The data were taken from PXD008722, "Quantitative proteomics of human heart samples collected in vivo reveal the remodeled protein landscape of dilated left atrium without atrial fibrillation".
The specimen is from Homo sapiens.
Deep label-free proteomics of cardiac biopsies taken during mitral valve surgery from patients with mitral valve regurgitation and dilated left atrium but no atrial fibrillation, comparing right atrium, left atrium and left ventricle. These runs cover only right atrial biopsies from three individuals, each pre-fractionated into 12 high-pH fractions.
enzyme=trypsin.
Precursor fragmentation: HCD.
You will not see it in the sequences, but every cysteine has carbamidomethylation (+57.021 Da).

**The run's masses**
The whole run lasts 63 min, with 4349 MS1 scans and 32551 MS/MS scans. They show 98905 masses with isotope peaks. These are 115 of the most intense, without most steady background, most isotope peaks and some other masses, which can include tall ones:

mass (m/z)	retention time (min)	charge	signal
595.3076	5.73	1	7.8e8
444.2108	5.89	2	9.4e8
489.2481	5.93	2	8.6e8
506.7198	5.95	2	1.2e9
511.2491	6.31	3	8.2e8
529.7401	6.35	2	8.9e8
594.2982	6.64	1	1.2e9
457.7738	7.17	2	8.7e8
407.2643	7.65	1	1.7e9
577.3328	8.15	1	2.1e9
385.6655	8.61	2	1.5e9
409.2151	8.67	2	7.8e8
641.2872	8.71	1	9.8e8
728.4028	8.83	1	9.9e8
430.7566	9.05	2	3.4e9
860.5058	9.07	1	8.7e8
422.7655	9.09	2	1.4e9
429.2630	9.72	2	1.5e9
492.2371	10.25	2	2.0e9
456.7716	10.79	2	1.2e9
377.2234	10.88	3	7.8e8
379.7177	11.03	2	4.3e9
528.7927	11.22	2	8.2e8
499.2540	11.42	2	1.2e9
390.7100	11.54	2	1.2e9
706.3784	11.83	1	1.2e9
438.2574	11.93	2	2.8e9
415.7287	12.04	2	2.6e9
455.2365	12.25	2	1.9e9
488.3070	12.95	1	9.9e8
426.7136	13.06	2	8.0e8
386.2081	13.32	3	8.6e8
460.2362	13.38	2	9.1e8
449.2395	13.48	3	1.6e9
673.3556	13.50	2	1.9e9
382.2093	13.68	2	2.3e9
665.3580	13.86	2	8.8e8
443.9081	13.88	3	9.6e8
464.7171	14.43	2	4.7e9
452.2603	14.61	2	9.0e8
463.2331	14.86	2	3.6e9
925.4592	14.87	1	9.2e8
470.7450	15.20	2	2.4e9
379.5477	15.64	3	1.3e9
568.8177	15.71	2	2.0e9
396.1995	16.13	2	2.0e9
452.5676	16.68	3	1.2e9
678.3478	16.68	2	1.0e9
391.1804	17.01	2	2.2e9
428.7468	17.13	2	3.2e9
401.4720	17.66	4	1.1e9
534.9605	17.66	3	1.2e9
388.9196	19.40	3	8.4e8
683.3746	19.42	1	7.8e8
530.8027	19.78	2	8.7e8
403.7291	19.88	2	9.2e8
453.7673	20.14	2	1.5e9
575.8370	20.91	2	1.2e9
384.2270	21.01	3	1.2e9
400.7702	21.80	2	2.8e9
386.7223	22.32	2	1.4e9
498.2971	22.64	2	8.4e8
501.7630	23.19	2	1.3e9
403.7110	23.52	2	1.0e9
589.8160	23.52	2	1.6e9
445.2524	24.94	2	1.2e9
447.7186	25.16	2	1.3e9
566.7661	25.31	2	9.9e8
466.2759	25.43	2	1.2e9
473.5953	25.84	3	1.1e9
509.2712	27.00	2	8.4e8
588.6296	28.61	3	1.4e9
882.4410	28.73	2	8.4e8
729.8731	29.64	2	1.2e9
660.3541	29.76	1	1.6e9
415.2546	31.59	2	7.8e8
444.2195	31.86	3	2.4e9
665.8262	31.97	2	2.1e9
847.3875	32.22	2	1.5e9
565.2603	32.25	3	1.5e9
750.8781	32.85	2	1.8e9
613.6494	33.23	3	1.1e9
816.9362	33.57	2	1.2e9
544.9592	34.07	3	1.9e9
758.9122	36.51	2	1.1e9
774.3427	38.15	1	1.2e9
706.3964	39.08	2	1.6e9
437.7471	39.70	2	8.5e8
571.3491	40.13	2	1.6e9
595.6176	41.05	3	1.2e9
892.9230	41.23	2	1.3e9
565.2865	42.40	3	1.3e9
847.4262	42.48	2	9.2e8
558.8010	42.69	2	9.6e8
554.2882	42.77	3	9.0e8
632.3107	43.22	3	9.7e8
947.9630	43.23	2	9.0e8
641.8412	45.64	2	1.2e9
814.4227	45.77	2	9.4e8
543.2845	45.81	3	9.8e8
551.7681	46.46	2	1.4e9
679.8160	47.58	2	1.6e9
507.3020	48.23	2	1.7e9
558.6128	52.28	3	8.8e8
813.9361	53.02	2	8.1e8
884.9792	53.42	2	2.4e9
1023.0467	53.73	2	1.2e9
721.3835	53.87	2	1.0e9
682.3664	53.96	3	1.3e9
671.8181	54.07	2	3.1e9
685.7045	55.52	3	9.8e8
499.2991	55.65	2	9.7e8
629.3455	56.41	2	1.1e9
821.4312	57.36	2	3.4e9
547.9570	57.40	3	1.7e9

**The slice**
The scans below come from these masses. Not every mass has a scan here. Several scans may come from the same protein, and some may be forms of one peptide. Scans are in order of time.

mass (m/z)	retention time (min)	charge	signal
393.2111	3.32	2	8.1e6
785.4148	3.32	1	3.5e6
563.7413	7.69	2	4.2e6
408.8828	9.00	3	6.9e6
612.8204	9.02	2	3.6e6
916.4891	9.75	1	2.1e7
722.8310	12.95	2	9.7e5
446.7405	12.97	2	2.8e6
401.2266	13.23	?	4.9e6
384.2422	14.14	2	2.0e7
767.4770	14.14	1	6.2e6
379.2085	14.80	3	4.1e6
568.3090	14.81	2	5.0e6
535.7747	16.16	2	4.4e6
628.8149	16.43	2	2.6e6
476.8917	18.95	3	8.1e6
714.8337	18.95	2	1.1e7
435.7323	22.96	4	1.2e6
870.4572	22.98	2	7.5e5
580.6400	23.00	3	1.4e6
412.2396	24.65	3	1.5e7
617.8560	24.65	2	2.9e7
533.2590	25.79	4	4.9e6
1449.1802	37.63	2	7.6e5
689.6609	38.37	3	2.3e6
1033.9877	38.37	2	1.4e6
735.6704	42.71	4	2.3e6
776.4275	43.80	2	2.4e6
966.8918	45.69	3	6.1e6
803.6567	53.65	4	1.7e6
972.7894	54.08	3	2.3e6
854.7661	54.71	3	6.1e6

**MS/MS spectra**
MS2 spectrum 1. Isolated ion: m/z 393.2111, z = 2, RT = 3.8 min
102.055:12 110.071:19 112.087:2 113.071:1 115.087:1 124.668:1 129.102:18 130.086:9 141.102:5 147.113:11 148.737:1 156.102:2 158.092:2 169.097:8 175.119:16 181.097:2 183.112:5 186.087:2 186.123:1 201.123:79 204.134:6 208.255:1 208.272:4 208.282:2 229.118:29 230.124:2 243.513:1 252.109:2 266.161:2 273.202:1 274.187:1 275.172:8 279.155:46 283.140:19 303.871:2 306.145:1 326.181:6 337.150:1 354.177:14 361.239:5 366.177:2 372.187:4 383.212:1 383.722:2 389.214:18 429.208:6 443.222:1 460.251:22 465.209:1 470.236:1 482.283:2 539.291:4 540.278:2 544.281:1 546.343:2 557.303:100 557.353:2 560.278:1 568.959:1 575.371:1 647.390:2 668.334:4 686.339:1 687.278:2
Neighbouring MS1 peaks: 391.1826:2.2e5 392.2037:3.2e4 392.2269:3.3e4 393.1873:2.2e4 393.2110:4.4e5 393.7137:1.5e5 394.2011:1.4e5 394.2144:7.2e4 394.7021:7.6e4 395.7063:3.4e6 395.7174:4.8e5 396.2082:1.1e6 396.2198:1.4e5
Ranking:
1. VEPANAGK, 99%
Explained peaks:
557.303 y6
201.123 a2
279.155 y6²⁺
229.118 b2
460.251 y5
283.140 internal PAN
389.214 y4
129.102 y1-H2O
354.177 internal PANA
102.055 imm E
147.113 y1
130.086 y1-NH3
169.097 internal PA
275.172 y3
204.134 y2
141.102 internal PA-CO
668.334 y7-H2O
372.187 y4-NH3
158.092 internal AN-CO
540.278 y6-NH3
186.087 internal AN
186.123 y2-H2O
443.222 y5-NH3

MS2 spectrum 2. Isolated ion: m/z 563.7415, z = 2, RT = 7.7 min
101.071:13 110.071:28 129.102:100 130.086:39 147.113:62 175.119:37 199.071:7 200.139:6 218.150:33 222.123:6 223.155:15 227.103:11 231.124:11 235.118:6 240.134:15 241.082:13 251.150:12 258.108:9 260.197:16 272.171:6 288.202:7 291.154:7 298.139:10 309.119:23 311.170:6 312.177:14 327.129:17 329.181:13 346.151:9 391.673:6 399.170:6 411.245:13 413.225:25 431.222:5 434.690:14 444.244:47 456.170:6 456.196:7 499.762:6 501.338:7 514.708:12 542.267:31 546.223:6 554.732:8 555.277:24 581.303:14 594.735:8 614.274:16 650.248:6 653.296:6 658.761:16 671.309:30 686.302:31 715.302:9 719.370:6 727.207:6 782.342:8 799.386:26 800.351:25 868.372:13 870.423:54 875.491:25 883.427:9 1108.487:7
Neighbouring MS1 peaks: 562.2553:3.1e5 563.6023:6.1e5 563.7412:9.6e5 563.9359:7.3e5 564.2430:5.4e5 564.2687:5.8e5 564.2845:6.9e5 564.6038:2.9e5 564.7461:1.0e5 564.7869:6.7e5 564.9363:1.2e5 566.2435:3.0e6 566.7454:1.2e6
Ranking:
1. (-17.03)-QSQEEETHR, 99%
Explained peaks:
175.119 y1
542.267 y4
671.309 y5
110.071 imm H
413.225 y3
800.351 y6
309.119 b3-H2O
327.129 b3
312.177 y2
101.071 imm Q
554.732 precursor-H2O²⁺
782.342 y6-H2O
456.196 y7-NH3²⁺
199.071 b2
456.170 b4
653.296 y5-H2O
391.673 y6-H2O²⁺

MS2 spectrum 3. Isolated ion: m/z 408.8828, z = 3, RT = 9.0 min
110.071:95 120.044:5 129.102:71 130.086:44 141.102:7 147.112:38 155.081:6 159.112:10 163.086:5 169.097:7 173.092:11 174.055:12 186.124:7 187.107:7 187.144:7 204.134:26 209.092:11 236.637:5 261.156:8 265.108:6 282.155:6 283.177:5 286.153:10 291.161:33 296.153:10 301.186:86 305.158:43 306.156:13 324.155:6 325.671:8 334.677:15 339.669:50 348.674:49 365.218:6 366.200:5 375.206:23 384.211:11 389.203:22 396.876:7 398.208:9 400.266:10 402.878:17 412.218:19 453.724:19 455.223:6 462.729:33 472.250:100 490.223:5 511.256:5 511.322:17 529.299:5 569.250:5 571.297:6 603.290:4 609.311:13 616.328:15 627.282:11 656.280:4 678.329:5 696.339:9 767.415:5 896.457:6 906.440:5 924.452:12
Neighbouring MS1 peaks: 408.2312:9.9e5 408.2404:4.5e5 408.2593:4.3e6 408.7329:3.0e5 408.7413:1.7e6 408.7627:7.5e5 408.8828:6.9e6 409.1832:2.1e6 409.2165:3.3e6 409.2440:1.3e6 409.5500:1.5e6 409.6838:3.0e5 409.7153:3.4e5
Ranking:
1. RLSDHSVEPGK, 99%
Explained peaks:
472.250 b4
110.071 imm H
301.186 y3
129.102 y1-H2O
339.669 b6-H2O²⁺
348.674 b6²⁺
130.086 y1-NH3
305.158 b5²⁺
147.112 y1
462.729 b8²⁺
204.134 y2
389.203 b7-H2O²⁺
453.724 b8-H2O²⁺
412.218 y4-H2O
402.878 precursor-H2O³⁺
616.328 y6
609.311 b5
924.452 b8
296.153 b5-H2O²⁺
398.208 b7²⁺
696.339 b6
187.107 y2-NH3
186.124 y2-H2O
455.223 b4-NH3
155.081 internal PG
896.457 a8
283.177 y3-H2O
678.329 b6-H2O
906.440 b8-H2O
511.256 b9²⁺
529.299 y5

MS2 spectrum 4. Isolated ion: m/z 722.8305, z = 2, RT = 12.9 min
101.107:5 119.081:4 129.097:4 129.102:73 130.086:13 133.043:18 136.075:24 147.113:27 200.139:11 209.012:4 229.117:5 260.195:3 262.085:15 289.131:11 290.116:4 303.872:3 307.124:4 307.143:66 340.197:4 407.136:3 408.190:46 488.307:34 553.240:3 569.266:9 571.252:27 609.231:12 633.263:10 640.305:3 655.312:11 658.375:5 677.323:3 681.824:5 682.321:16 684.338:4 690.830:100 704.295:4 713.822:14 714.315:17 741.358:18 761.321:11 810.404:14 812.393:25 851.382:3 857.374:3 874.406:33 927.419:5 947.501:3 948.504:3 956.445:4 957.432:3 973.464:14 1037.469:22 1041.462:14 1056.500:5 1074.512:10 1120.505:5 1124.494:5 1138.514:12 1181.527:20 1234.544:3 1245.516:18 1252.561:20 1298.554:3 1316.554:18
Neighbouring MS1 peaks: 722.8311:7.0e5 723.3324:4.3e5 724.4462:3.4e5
Ranking:
1. KAGM(+15.99)NDAGLYTCK, 99%
Explained peaks:
690.830 precursor-CH4SO²⁺
129.102 y1-H2O
307.143 y2
408.190 y3
874.406 b9
147.113 y1
571.252 y4
812.393 y7
136.075 imm Y
1037.469 b10
1181.527 y11-CH4SO
1252.561 y12-CH4SO
133.043 imm C(cam)
1316.554 y12
741.358 y6
1245.516 y11
714.315 precursor-NH3²⁺
262.085 internal M(+15.99)N
973.464 b10-CH4SO
810.404 b9-CH4SO
713.822 precursor-H2O²⁺
1041.462 y9
130.086 y1-NH3
1138.514 b11
761.321 b8
289.131 y2-H2O
200.139 b2
1074.512 b11-CH4SO
633.263 b6
569.266 b6-CH4SO
1124.494 y10-CH4SO
927.419 y8
101.107 a1
1120.505 b11-H2O
340.197 b4-CH4SO
704.295 b7
290.116 y2-NH3
684.338 y5
1298.554 b12
857.374 b9-NH3
1234.544 b12-CH4SO
640.305 b7-CH4SO
553.240 y4-H2O

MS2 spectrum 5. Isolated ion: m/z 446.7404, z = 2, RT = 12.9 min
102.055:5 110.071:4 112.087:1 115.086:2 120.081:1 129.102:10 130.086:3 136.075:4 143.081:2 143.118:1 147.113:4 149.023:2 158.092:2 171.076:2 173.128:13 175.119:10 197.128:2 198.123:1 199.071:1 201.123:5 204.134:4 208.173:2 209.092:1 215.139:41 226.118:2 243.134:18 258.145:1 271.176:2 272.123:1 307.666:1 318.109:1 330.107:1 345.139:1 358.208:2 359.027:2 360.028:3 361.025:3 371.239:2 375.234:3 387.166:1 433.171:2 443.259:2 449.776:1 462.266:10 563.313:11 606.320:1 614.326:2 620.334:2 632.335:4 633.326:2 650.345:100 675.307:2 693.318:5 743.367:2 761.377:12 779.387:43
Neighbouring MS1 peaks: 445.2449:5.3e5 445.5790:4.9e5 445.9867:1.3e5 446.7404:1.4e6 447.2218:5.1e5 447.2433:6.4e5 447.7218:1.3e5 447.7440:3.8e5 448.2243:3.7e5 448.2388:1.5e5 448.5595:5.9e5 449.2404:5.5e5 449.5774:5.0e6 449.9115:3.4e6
Ranking:
1. IESTSSLR, 99%
Explained peaks:
650.345 y6
779.387 y7
215.139 a2
243.134 b2
173.128 internal SL-CO
761.377 y7-H2O
563.313 y5
175.119 y1
462.266 y4
102.055 imm E
201.123 internal SL
632.335 y6-H2O
375.234 y3
158.092 y1-NH3
271.176 y2-NH3
358.208 y3-NH3
112.087 imm R-NH3

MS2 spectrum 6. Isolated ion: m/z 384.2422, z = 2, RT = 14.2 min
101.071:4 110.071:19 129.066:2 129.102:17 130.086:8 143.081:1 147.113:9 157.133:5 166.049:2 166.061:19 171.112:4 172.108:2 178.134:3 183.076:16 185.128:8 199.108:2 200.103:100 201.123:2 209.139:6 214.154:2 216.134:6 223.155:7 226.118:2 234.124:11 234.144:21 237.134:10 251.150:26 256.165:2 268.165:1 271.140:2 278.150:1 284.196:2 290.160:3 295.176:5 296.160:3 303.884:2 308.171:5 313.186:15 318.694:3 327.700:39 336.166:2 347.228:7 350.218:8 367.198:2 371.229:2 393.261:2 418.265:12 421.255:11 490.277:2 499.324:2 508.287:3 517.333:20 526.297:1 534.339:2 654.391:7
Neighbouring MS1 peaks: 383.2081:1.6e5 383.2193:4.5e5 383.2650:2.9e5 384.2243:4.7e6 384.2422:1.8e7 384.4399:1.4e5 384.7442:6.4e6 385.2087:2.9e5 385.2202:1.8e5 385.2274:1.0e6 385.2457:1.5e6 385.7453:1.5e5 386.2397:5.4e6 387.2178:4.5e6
Ranking:
1. IHVAISK, 99%
Explained peaks:
327.700 y6²⁺
251.150 b2
234.144 y2
517.333 y5
110.071 imm H
129.102 y1-H2O
418.265 y4
421.255 b4
237.134 internal HV
147.113 y1
350.218 b3
130.086 y1-NH3
185.128 internal AI
347.228 y3
654.391 y6
223.155 a2
216.134 y2-H2O
209.139 internal HV-CO
308.171 internal HVA
157.133 internal AI-CO
171.112 internal VA
318.694 y6-H2O²⁺
284.196 internal VAI
534.339 b5
499.324 y5-H2O
393.261 a4
201.123 y4-NH3²⁺
371.229 internal VAIS

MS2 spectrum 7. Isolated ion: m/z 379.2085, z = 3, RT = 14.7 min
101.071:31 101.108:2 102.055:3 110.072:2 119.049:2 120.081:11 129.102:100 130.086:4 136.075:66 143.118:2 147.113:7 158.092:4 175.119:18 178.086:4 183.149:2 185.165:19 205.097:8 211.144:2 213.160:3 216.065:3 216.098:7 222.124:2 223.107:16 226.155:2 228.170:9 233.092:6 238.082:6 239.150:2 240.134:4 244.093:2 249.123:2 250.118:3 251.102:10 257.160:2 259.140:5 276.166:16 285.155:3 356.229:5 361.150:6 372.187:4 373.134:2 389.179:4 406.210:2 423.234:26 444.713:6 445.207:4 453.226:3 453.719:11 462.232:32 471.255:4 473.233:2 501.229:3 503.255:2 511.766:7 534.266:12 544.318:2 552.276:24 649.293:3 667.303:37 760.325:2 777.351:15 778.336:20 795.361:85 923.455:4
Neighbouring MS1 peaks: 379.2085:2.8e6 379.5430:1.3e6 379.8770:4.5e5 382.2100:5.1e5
Ranking:
1. IVKQDEFTR, 99%
Explained peaks:
795.361 y6
667.303 y5
462.232 y7²⁺
101.071 imm Q
423.234 y3
552.276 y4
778.336 y6-NH3
185.165 a2
175.119 y1
276.166 y2
777.351 y6-H2O
534.266 y4-H2O
120.081 imm F
453.719 y7-NH3²⁺
228.170 internal VK
511.766 y8²⁺
216.098 internal QD-CO
259.140 y2-NH3
356.229 internal VKQ
923.455 y7
389.179 y6-H2O²⁺
471.255 internal VKQD
158.092 y1-NH3
372.187 internal KQD
102.055 imm E
453.226 y7-H2O²⁺
213.160 b2
501.229 internal KQDE
649.293 y5-H2O
373.134 internal QDE
406.210 y3-NH3
257.160 internal KQ
249.123 internal FT
226.155 b4-H2O²⁺
101.108 imm K
503.255 y8-NH3²⁺
244.093 internal QD

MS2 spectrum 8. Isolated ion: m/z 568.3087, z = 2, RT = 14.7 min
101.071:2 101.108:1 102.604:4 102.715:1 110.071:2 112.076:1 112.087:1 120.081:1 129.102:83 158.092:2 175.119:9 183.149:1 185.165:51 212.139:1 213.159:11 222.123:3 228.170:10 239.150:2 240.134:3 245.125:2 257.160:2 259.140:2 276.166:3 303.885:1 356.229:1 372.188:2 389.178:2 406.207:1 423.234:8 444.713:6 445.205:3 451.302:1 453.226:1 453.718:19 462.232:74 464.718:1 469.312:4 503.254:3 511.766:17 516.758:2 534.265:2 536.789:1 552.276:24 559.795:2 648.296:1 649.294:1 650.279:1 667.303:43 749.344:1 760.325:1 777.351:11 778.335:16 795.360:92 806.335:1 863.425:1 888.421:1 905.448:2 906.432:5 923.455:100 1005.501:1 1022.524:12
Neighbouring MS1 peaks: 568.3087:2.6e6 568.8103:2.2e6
The same neutral mass as scan 7, at another charge and at about the same time. The peaks in common include scan 7's y2, y3, y4, y5, y6, y7, y7²⁺ and y8²⁺.
Ranking:
1. IVKQDEFTR, 99%
Explained peaks:
923.455 y7
795.360 y6
462.232 y7²⁺
185.165 a2
667.303 y5
552.276 y4
453.718 y7-NH3²⁺
511.766 y8²⁺
778.335 y6-NH3
1022.524 y8
213.159 b2
777.351 y6-H2O
228.170 internal VK
175.119 y1
423.234 y3
906.432 y7-NH3
469.312 b4
276.166 y2
503.254 y8-NH3²⁺
372.188 internal KQD
559.795 precursor-NH3²⁺
158.092 y1-NH3
257.160 internal KQ
905.448 y7-H2O
259.140 y2-NH3
101.071 imm Q
389.178 y6-H2O²⁺
534.265 y4-H2O
101.108 imm K
356.229 internal VKQ
453.226 y7-H2O²⁺
451.302 b4-H2O
649.294 y5-H2O
650.279 y5-NH3
406.207 y3-NH3
112.087 imm R-NH3
1005.501 y8-NH3
120.081 imm F

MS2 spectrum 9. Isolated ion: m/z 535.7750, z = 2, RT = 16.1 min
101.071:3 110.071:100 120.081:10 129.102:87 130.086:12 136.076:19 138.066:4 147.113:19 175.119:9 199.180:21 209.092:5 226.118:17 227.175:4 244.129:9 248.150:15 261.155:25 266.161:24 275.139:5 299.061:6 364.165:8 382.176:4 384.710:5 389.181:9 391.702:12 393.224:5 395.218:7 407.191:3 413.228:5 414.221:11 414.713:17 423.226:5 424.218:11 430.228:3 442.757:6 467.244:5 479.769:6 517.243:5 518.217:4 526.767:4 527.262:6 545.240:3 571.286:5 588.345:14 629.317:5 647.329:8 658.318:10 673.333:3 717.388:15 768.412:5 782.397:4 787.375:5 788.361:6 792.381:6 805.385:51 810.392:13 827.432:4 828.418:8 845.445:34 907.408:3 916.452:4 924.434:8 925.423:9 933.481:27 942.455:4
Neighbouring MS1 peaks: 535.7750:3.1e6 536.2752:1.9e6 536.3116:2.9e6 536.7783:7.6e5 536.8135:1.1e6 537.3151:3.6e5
Ranking:
1. HKFSFYNK, 99%
Explained peaks:
110.071 imm H
129.102 y1-H2O
805.385 y6
933.481 y7
261.155 y2
266.161 b2
147.113 y1
136.076 imm Y
248.150 b2-H2O
810.392 b6
130.086 y1-NH3
424.218 y3
658.318 y5
120.081 imm F
244.129 y2-NH3
364.165 internal FSF-H2O
924.434 b7
647.329 b5
395.218 b3-H2O
527.262 precursor-NH3²⁺
788.361 y6-NH3
792.381 b6-H2O
413.228 b3
571.286 y4
629.317 b5-H2O
467.244 y7²⁺
787.375 y6-H2O
526.767 precursor-H2O²⁺
382.176 internal FSF
916.452 y7-NH3
782.397 a6
907.408 b7-NH3
545.240 internal FSFY
407.191 y3-NH3

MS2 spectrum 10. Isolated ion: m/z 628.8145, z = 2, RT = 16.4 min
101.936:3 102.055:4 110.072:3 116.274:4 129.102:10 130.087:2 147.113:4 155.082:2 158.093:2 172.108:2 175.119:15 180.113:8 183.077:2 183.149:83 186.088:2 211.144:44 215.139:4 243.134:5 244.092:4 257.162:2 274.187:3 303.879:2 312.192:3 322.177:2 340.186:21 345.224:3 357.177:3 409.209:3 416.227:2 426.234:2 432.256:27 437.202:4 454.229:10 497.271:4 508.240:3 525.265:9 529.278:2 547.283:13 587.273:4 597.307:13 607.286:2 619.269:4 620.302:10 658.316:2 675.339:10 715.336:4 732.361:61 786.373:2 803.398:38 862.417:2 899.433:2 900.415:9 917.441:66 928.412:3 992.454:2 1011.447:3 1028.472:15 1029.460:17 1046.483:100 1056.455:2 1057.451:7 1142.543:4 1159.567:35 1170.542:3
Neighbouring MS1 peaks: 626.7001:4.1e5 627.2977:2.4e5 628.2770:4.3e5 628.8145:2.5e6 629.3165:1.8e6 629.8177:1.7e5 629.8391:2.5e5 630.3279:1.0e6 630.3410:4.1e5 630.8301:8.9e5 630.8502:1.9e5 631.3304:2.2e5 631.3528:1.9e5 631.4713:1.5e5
Ranking:
1. PLENAGQDSAVR, 99%
Explained peaks:
1046.483 y10
183.149 a2
917.441 y9
732.361 y7
211.144 b2
803.398 y8
1159.567 y11
432.256 y4
340.186 b3
1029.460 y10-NH3
175.119 y1
1028.472 y10-H2O
547.283 y5
454.229 b4
620.302 precursor-NH3²⁺
675.339 y6
900.415 y9-NH3
525.265 b5
243.134 internal LE
437.202 b4-NH3
1142.543 y11-NH3
497.271 a5
215.139 internal LE-CO
102.055 imm E
715.336 y7-NH3
244.092 internal EN
345.224 y3
274.187 y2
357.177 internal LEN
312.192 a3
508.240 b5-NH3
186.088 internal NA
658.316 y6-NH3
322.177 b3-H2O
426.234 a4
899.433 y9-H2O
257.162 y2-NH3
786.373 y8-NH3
158.093 y1-NH3

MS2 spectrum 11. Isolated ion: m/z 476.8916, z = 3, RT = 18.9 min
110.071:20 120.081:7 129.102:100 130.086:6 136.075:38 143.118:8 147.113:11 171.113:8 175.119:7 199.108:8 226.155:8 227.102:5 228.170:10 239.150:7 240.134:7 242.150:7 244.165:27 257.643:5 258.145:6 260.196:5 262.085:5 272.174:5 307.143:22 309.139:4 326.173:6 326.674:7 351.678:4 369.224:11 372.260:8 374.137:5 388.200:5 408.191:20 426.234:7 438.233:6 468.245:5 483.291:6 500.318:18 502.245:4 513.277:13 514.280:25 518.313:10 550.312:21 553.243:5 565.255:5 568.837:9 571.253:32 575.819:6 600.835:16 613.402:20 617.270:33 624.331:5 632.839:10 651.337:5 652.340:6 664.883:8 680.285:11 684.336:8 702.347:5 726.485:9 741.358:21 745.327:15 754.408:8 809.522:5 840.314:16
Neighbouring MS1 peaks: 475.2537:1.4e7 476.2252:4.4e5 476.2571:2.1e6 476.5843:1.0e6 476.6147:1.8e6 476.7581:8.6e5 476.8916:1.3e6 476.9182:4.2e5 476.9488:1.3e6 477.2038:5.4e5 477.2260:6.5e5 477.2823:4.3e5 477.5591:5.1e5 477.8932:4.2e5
Compared with scan 4, this peptide measures about 15.99 Da lighter. Recurring here: scan 4's y1, y2, y3, y4, y5 and y6. Shifted by that mass: that scan's b6 to 617.270, b8 to 745.327.
Ranking:
1. KAGMNDAGLYTCK, 99%
Explained peaks:
129.102 y1-H2O
136.075 imm Y
617.270 b6
571.253 y4
307.143 y2
741.358 y6
408.191 y3
745.327 b8
147.113 y1
684.336 y5
120.081 b3-H2O²⁺
239.150 b3-H2O
240.134 b3-NH3
242.150 internal AGL
130.086 y1-NH3
553.243 y4-H2O
388.200 b4
502.245 b5
309.139 b6²⁺

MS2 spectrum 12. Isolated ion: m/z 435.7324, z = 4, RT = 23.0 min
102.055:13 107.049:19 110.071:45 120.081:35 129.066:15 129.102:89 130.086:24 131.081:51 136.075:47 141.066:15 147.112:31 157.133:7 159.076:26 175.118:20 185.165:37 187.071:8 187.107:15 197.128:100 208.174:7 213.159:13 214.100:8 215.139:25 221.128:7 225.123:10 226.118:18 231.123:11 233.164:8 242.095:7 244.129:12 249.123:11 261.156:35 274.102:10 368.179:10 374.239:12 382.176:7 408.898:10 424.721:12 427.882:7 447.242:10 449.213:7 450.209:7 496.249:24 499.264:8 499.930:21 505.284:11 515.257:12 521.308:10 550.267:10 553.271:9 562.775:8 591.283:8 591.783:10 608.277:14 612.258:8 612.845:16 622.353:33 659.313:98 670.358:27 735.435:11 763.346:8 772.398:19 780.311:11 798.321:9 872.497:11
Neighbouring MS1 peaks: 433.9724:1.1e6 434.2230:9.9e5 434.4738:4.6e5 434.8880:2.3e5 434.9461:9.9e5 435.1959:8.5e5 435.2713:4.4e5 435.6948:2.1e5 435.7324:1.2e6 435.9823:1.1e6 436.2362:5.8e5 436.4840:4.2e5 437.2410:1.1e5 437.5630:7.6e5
Ranking:
1. ELSADSKHHITFINK, 99%
Explained peaks:
129.102 y1-H2O
131.081 y2²⁺
110.071 imm H
120.081 imm F
261.156 y2
622.353 y5
147.112 y1
670.358 y11²⁺
215.139 a2
130.086 y1-NH3
499.930 y13³⁺
612.845 y10²⁺
102.055 a1
244.129 y2-NH3
374.239 y3
735.435 y6
505.284 y8²⁺
872.497 y7
274.102 internal SAD
408.898 y10³⁺
447.242 y11³⁺
521.308 y4
225.123 b2-H2O
499.264 internal HITF

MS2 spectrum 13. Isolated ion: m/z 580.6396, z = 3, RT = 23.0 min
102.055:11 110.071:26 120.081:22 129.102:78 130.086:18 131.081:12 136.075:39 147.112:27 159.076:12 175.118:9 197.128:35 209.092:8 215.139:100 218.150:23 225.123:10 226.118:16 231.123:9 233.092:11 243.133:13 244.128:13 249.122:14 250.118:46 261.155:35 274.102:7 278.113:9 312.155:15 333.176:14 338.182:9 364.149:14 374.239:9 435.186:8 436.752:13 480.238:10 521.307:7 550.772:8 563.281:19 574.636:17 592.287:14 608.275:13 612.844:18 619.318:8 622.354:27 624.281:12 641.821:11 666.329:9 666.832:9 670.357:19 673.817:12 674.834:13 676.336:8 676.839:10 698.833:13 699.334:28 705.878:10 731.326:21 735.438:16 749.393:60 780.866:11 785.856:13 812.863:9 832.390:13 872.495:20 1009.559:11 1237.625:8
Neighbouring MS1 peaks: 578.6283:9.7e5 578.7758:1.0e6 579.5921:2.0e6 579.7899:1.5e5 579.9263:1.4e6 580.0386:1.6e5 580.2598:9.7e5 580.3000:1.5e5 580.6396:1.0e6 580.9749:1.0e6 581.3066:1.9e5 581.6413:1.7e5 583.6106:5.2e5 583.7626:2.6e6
Same neutral mass as scan 12, at another charge and at about the same time. Shared peaks include scan 12's y2²⁺, y3, y4, y5, y6, y7, y10²⁺ and y11²⁺.
Ranking:
1. ELSADSKHHITFINK, 99%
Explained peaks:
215.139 a2
129.102 y1-H2O
749.393 y13²⁺
261.155 y2
147.112 y1
622.354 y5
110.071 imm H
120.081 imm F
872.495 y7
670.357 y11²⁺
612.844 y10²⁺
130.086 y1-NH3
574.636 precursor-H2O³⁺
735.438 y6
312.155 b3-H2O
249.122 internal TF
243.133 b2
674.834 b12-H2O²⁺
244.128 y2-NH3
436.752 y7²⁺
131.081 y2²⁺
159.076 internal SA
1009.559 y8
102.055 a1
705.878 y12²⁺
225.123 b2-H2O
374.239 y3
550.772 b10-H2O²⁺
521.307 y4
274.102 internal SAD

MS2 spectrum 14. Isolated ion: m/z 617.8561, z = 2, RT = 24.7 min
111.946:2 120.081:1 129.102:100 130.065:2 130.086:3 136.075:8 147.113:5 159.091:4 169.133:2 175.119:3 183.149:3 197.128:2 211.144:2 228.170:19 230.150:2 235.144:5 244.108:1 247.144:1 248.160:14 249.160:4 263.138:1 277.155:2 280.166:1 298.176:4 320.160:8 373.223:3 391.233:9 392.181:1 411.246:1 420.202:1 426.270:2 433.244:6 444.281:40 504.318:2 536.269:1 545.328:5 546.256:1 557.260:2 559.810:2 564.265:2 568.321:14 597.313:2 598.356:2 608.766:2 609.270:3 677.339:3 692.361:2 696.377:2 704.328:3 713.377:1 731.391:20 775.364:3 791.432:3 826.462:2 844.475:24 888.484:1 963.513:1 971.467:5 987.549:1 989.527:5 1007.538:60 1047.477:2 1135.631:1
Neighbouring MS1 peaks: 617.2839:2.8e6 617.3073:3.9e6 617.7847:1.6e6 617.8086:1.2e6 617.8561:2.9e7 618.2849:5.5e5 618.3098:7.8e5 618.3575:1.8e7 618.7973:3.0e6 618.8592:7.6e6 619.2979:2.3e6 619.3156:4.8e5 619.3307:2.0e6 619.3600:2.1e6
Ranking:
1. VKYLDATPVTK, 99%
Explained peaks:
129.102 y1-H2O
1007.538 y9
444.281 y4
844.475 y8
731.391 y7
228.170 b2
568.321 y10²⁺
248.160 y2
391.233 b3
136.075 imm Y
545.328 y5
147.113 y1
989.527 y9-H2O
298.176 internal TPV
249.160 internal YL-CO
373.223 b3-H2O
791.432 b7
130.086 y1-NH3
426.270 y4-H2O
211.144 b2-NH3
230.150 y2-H2O
598.356 y6-H2O
504.318 b4
169.133 internal PV-CO
559.810 y10-NH3²⁺
197.128 internal PV
826.462 y8-H2O
277.155 internal YL
987.549 b9
1135.631 y10
280.166 internal TPV-H2O
392.181 internal YLD
888.484 b8
713.377 y7-H2O

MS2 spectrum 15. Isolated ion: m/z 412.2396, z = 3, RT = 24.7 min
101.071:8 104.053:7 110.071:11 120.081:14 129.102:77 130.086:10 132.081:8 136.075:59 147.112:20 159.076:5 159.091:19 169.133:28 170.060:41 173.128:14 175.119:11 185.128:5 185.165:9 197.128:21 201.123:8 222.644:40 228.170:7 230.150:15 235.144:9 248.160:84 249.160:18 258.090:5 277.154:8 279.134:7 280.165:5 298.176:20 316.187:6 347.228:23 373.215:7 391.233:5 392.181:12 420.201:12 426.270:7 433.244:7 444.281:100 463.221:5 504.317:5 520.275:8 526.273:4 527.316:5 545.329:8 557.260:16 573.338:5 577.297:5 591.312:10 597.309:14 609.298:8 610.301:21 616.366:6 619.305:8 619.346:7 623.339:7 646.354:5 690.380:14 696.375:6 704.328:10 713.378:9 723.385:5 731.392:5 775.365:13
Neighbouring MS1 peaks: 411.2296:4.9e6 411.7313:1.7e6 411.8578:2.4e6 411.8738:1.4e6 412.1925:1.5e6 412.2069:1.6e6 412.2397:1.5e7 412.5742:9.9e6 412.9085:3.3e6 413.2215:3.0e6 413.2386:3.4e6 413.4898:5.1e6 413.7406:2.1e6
The same neutral mass as scan 14, at another charge and at about the same time. The peaks in common include that scan's b2, b3, b4, y1, y2, y4, y5 and y7.
Ranking:
1. VKYLDATPVTK, 99%
Explained peaks:
444.281 y4
248.160 y2
129.102 y1-H2O
136.075 imm Y
222.644 y4²⁺
169.133 internal PV-CO
347.228 y3
197.128 internal PV
298.176 internal TPV
147.112 y1
249.160 internal YL-CO
230.150 y2-H2O
173.128 internal VT-CO
690.380 b6
392.181 internal YLD
130.086 y1-NH3
713.378 y7-H2O
545.329 y5
201.123 internal VT
520.275 internal KYLD
277.154 internal YL
228.170 b2
426.270 y4-H2O
619.346 b5
616.366 y6
527.316 y5-H2O
391.233 b3
463.221 internal YLDA
504.317 b4
280.165 internal TPV-H2O
731.392 y7

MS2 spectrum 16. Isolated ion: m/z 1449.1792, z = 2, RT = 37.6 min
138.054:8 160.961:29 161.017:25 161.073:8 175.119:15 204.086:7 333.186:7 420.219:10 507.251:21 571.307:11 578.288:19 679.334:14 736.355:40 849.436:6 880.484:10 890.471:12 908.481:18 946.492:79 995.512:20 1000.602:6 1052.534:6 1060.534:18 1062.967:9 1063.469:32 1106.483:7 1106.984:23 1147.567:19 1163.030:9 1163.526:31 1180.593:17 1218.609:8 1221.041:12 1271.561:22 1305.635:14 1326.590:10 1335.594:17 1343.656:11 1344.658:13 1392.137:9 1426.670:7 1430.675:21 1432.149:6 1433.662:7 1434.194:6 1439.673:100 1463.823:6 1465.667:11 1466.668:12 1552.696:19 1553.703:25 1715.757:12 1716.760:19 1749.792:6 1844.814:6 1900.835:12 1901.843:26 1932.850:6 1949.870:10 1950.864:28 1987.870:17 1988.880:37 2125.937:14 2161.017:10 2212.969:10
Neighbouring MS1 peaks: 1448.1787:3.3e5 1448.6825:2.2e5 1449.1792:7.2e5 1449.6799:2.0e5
Ranking:
1. ILQTDLSHSGQYSCSASNPLGTASSSAR isolated at M+2, 99%
Explained peaks:
1439.673 precursor-NH3²⁺
946.492 y10
736.355 y8
1988.880 y20 13C
1063.469 y21²⁺ 13C
1163.526 y23²⁺ 13C
1950.864 b18 13C
1901.843 y19 13C
1553.703 y16 13C
1106.984 y22²⁺ 13C
1430.675 b13
507.251 y5
995.512 b9
1716.760 y17 13C
578.288 y6
1147.567 y12
1552.696 y16
1060.534 y11
908.481 b8
1987.870 y20
1180.593 b11
175.119 y1
679.334 y7
1305.635 y14
1344.658 b12 13C
1466.668 y15 13C
890.471 b8-H2O
1900.835 y19
1715.757 y17
571.307 b5
1465.667 y15
1343.656 b12
880.484 a8
1949.870 b18
1326.590 y26-NH3²⁺
420.219 y4
1163.030 y23²⁺
1062.967 y21²⁺
1218.609 y13
1106.483 y22²⁺
333.186 y3
1932.850 b18-NH3
1052.534 b10
849.436 y9

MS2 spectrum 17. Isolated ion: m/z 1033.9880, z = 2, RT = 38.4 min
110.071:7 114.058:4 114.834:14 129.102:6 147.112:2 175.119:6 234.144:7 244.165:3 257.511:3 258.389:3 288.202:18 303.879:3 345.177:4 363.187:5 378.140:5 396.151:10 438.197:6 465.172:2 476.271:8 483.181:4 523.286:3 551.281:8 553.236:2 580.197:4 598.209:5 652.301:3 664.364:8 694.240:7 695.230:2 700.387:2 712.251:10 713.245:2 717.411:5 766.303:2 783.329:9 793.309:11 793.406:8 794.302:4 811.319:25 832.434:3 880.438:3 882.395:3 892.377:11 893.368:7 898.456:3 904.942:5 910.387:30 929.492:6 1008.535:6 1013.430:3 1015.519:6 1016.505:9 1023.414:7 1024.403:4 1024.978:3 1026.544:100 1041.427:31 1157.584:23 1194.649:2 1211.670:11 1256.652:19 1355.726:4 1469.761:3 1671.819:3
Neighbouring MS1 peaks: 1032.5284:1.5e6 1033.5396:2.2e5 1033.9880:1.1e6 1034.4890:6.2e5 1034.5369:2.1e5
Ranking:
1. EEHSDNVVMPPDQIIESK, 99%
Explained peaks:
1026.544 y9
1041.427 b9
910.387 b8
811.319 b7
1157.584 y10
1256.652 y11
793.309 b7-H2O
892.377 b8-H2O
712.251 b6
396.151 b3
783.329 a7
664.364 internal PPDQII
551.281 internal PPDQI
476.271 y4
1023.414 b9-H2O
694.240 b6-H2O
110.071 imm H
893.368 b8-NH3
234.144 y2
929.492 y8
438.197 internal PPDQ
129.102 y1-H2O
1008.535 y9-H2O
598.209 b5
363.187 y3
378.140 b3-H2O
717.411 y6
904.942 y16²⁺
483.181 b4
1355.726 y12
1024.403 b9-NH3
345.177 y3-H2O
580.197 b5-H2O
1671.819 y15
1013.430 a9
1024.978 precursor-H2O²⁺
832.434 y7
1469.761 y13
882.395 a8
700.387 y6-NH3
147.112 y1
695.230 b6-NH3
465.172 b4-H2O

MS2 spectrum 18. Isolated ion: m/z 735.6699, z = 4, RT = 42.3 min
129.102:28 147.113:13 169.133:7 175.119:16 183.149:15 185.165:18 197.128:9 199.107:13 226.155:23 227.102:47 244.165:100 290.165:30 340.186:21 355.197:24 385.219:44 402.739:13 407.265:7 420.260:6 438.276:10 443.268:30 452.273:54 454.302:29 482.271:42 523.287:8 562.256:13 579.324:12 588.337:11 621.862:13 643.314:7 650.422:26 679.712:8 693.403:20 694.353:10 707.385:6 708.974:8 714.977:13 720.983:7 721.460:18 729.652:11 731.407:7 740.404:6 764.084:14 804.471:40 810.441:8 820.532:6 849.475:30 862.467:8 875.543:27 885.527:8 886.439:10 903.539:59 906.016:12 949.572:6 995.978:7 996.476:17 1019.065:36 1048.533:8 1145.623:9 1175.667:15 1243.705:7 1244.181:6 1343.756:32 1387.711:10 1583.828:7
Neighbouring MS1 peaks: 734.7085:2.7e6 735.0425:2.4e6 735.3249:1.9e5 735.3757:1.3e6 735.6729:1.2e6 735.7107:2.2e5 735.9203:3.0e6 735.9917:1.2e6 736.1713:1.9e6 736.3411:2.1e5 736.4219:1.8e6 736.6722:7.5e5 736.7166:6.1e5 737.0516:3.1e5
Ranking:
1. RVEPPPKVPELPEKPAPEEVAPVPIPK, 99%
Explained peaks:
244.165 y2
903.539 b8
452.273 b8²⁺
227.102 internal EP
385.219 b3
482.271 b4
804.471 b7
1019.065 y19²⁺
1343.756 y13
443.268 b8-H2O²⁺
290.165 b5²⁺
849.475 y16²⁺
454.302 y4
129.102 y1-H2O
875.543 a8
650.422 y6
355.197 internal PEK
226.155 y2-H2O
340.186 internal PEL
721.460 y7
1175.667 y11
764.084 b21³⁺
147.113 y1
199.107 internal EP-CO
621.862 b11²⁺
402.739 b7²⁺
906.016 y17²⁺
579.324 b5
588.337 y11²⁺
1145.623 b21²⁺
197.128 internal VP
885.527 b8-H2O
679.712 y19³⁺
523.287 internal PEKPA
169.133 internal VP-CO
407.265 internal PVPI
731.407 precursor-NH3⁴⁺
420.260 internal PPPK
949.572 y9
820.532 y8
740.404 b20³⁺
707.385 b19³⁺

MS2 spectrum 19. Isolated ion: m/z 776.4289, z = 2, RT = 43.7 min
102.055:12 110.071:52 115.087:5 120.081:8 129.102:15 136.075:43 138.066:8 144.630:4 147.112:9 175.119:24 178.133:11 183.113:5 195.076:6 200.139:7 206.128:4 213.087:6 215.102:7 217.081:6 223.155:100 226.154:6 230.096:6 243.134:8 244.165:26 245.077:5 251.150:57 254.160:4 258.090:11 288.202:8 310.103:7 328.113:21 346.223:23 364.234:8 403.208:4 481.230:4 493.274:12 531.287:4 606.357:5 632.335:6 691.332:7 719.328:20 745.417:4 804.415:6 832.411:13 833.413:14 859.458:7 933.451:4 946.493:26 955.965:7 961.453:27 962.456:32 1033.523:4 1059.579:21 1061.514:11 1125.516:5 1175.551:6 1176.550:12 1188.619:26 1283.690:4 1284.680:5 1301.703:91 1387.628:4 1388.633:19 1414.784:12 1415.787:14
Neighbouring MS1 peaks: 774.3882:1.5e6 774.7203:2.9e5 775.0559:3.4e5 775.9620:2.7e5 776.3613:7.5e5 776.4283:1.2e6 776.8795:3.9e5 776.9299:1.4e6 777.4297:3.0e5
Ranking:
1. HILELSNLTIQDR, 99%
Explained peaks:
223.155 a2
1301.703 y11
251.150 b2
110.071 imm H
1188.619 y10
946.493 y8
175.119 y1
346.223 b3-H2O
1059.579 y9
1415.787 y12 13C
102.055 imm E
1414.784 y12
493.274 b4
243.134 internal LE
364.234 b3
859.458 y7
632.335 y5
606.357 b5
1284.680 y11-NH3
745.417 y6
1283.690 y11-H2O
531.287 y4

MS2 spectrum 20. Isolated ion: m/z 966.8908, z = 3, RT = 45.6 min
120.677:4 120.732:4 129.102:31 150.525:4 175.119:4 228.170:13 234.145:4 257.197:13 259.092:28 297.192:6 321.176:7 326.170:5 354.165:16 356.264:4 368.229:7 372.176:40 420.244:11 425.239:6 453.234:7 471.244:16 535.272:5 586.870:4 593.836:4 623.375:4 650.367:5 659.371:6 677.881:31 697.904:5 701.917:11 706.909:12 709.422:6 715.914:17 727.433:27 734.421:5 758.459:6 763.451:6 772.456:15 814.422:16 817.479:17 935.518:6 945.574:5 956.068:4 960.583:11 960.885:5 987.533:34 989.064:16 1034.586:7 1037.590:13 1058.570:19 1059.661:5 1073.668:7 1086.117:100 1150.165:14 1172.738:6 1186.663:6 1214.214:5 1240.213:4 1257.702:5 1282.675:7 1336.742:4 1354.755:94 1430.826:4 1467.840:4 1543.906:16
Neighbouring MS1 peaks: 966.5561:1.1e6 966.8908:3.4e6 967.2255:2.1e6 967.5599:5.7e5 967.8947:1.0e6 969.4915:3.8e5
Ranking:
1. EEIVKKPPPPTTLIPAKAPEIIDVSSK isolated at M+1, 99%
Explained peaks:
1086.117 y21²⁺
1354.755 y13
372.176 b3
987.533 y9
129.102 y1-H2O
677.881 y13²⁺
259.092 b2
727.433 b6
1058.570 y10
715.914 b13²⁺
471.244 b4
989.064 y19²⁺
1543.906 b14
354.165 b3-H2O
772.456 b14²⁺
1150.165 y22²⁺
257.197 internal KK
1037.590 y20²⁺
228.170 internal VK
706.909 b13-H2O²⁺
420.244 y4
321.176 y3
368.229 internal PAKA
453.234 b4-H2O
297.192 internal PAK
709.422 b6-H2O
659.371 b12²⁺
763.451 b14-H2O²⁺
1186.663 y11
650.367 b12-H2O²⁺
960.885 precursor-NH3³⁺
734.421 y14²⁺
1257.702 y12
535.272 y5
1214.214 y23²⁺
1467.840 y14
1430.826 b13
1336.742 y13-H2O
623.375 internal PPTTLI
234.145 y2
356.264 internal VKK
593.836 y11²⁺
956.068 b18²⁺

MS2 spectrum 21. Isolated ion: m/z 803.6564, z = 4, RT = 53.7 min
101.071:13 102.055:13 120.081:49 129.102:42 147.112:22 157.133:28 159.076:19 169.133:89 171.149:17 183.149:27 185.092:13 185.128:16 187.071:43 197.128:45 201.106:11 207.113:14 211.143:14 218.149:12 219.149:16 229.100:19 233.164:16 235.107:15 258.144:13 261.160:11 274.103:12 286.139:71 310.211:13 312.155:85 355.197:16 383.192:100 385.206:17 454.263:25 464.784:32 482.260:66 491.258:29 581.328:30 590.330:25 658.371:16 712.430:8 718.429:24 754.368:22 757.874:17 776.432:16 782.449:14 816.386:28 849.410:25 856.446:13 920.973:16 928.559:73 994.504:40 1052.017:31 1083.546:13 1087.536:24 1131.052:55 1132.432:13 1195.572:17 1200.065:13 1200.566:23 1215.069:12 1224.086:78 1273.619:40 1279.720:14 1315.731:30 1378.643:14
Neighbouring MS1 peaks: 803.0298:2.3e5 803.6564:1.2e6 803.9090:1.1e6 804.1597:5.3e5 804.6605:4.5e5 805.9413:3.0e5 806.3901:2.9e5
Ranking:
1. LAPVDAVVGESADFECHVTGTQPIKVSWAK, 99%
Explained peaks:
383.192 internal APVD
169.133 internal PV-CO
312.155 internal PVD
1224.086 y22²⁺
928.559 y8
286.139 internal VDA
482.260 internal PVDAV
1131.052 y20²⁺
120.081 imm F
197.128 internal PV
187.071 internal DA
129.102 y1-H2O
994.504 y17²⁺
1273.619 y23²⁺
464.784 y8²⁺
1052.017 y18²⁺
581.328 internal PVDAVV
1315.731 y12
491.258 y4
816.386 y22³⁺
157.133 a2
183.149 internal PI-CO
590.330 y5
849.410 y23³⁺
1087.536 y19²⁺
718.429 y6
754.368 y20³⁺
147.112 y1
159.076 internal SA
1195.572 y21²⁺
385.206 internal VDAV
185.128 b2
776.432 y14²⁺
658.371 y12²⁺
920.973 y16²⁺
211.143 internal PI
856.446 y15²⁺
102.055 imm E
258.144 internal VTG
101.071 imm Q
218.149 y2
1215.069 y22-H2O²⁺
274.103 internal GES

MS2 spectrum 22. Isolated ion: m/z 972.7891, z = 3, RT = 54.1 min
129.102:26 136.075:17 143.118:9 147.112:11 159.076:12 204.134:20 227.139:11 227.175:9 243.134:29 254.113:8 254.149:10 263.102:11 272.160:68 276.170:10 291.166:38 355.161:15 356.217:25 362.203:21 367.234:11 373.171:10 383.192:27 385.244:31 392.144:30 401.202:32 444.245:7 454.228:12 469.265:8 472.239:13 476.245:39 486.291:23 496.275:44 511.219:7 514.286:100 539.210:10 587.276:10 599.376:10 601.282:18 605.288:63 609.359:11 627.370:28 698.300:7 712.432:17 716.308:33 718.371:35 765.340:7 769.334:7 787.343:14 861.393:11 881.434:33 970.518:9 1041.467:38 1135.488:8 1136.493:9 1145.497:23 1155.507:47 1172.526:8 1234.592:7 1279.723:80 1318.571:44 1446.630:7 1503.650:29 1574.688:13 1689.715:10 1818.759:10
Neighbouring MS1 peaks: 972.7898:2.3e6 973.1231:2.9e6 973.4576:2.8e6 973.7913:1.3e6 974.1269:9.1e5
Ranking:
1. SAILEIPSSTVEDAGQYNCYIENASGK, 99%
Explained peaks:
514.286 b5
272.160 b3
605.288 y6
1155.507 y10
496.275 b5-H2O
1318.571 y11
476.245 y5
291.166 y3
1041.467 y9
718.371 y7
881.434 y8
385.244 b4
243.134 internal LE
1503.650 y13
627.370 b6
129.102 y1-H2O
356.217 internal ILE
1145.497 y21²⁺
486.291 a5
362.203 y4
204.134 y2
601.282 internal PSSTVE
136.075 imm Y
1574.688 y14
472.239 internal PSSTV
159.076 b2
367.234 b4-H2O
147.112 y1
609.359 b6-H2O
1818.759 y16
373.171 internal PSST
599.376 a6
1689.715 y15
587.276 y6-H2O
254.149 b3-H2O
227.175 internal IL
1136.493 y21-H2O²⁺
1446.630 y12

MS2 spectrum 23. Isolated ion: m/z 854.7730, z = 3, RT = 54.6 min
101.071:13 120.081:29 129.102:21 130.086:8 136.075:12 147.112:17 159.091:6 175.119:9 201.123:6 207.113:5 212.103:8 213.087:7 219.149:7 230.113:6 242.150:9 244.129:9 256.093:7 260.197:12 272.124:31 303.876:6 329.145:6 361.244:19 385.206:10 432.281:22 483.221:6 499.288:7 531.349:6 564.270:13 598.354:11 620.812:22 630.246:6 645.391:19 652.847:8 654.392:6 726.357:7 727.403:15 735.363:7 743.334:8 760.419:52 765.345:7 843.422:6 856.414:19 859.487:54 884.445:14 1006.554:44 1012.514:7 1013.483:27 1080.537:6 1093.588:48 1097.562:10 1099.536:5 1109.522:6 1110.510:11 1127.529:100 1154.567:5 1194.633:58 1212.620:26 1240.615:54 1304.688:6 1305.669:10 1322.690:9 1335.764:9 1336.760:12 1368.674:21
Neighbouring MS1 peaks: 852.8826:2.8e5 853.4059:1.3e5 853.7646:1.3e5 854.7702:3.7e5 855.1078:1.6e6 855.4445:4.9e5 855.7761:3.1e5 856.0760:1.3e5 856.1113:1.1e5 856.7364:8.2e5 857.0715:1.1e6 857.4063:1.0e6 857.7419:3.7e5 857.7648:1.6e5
Ranking:
1. DGVLLRDDENLQTSFVDNVATLK, 99%
Explained peaks:
1127.529 b10
1194.633 y11
1240.615 b11
859.487 y8
760.419 y7
1093.588 y10
1006.554 y9
272.124 b3
120.081 imm F
1013.483 b9
1212.620 a11
620.812 b11²⁺
432.281 y4
129.102 y1-H2O
1368.674 b12
645.391 y6
361.244 y3
147.112 y1
884.445 b8
101.071 imm Q
564.270 b10²⁺
260.197 y2
1110.510 b10-NH3
1305.669 y12-NH3
385.206 b4
1322.690 y12
242.150 internal LQ
244.129 a3
652.847 y12-H2O²⁺
212.103 internal QT-H2O
130.086 y1-NH3
735.363 b13²⁺
726.357 b13-H2O²⁺
1304.688 y12-H2O
230.113 internal QT
531.349 y5
654.392 b6
329.145 internal VDN
1109.522 b10-H2O
1099.536 a10

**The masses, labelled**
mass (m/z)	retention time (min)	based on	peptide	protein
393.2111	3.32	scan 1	VEPANAGK	TTN
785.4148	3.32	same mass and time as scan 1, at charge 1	VEPANAGK	TTN
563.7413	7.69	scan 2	(-17.03)-QSQEEETHR	TTN
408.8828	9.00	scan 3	RLSDHSVEPGK	TTN
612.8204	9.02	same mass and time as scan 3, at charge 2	RLSDHSVEPGK	TTN
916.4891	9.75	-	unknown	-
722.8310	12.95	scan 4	KAGM(+15.99)NDAGLYTCK	TTN
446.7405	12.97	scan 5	IESTSSLR	TTN
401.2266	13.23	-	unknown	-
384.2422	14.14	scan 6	IHVAISK	TTN
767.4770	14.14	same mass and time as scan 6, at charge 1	IHVAISK	TTN
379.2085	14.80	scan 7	IVKQDEFTR	TTN
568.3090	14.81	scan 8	IVKQDEFTR	TTN
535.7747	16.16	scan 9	HKFSFYNK	TTN
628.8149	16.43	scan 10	PLENAGQDSAVR	TTN
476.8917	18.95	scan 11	KAGMNDAGLYTCK	TTN
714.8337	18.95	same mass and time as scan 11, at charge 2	KAGMNDAGLYTCK	TTN
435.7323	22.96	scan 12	ELSADSKHHITFINK	TTN
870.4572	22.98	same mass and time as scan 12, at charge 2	ELSADSKHHITFINK	TTN
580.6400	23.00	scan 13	ELSADSKHHITFINK	TTN
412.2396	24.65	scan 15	VKYLDATPVTK	TTN
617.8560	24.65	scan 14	VKYLDATPVTK	TTN
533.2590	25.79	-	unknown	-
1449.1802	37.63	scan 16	ILQTDLSHSGQYSCSASNPLGTASSSAR isolated at M+2	TTN
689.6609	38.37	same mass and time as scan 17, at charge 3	EEHSDNVVMPPDQIIESK	TTN
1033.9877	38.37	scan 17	EEHSDNVVMPPDQIIESK	TTN
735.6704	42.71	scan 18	RVEPPPKVPELPEKPAPEEVAPVPIPK	TTN
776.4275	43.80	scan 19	HILELSNLTIQDR	TTN
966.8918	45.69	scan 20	EEIVKKPPPPTTLIPAKAPEIIDVSSK isolated at M+1	TTN
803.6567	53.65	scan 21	LAPVDAVVGESADFECHVTGTQPIKVSWAK	TTN
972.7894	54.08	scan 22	SAILEIPSSTVEDAGQYNCYIENASGK	TTN
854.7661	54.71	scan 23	DGVLLRDDENLQTSFVDNVATLK	TTN

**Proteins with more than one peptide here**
- Scans 1, 2, 3, 4, 5, 6, 7, 8, 9, 10, 11, 12, 13, 14, 15, 16, 17, 18, 19, 20, 21, 22 and 23: 19 peptides of Titin (TTN, Q8WZ42). These scans cover residues 3993-4004, 4026-4043, 4227-4237, 4533-4545, 5419-5426, 6677-6684, 6918-6928, 7138-7188, 7611-7625, 8243-8251, 8482-8489, 8849-8875, 9086-9115, 9238-9250, 9542-9550, 9934-9960 and 10201-10234 of its 34350 residues.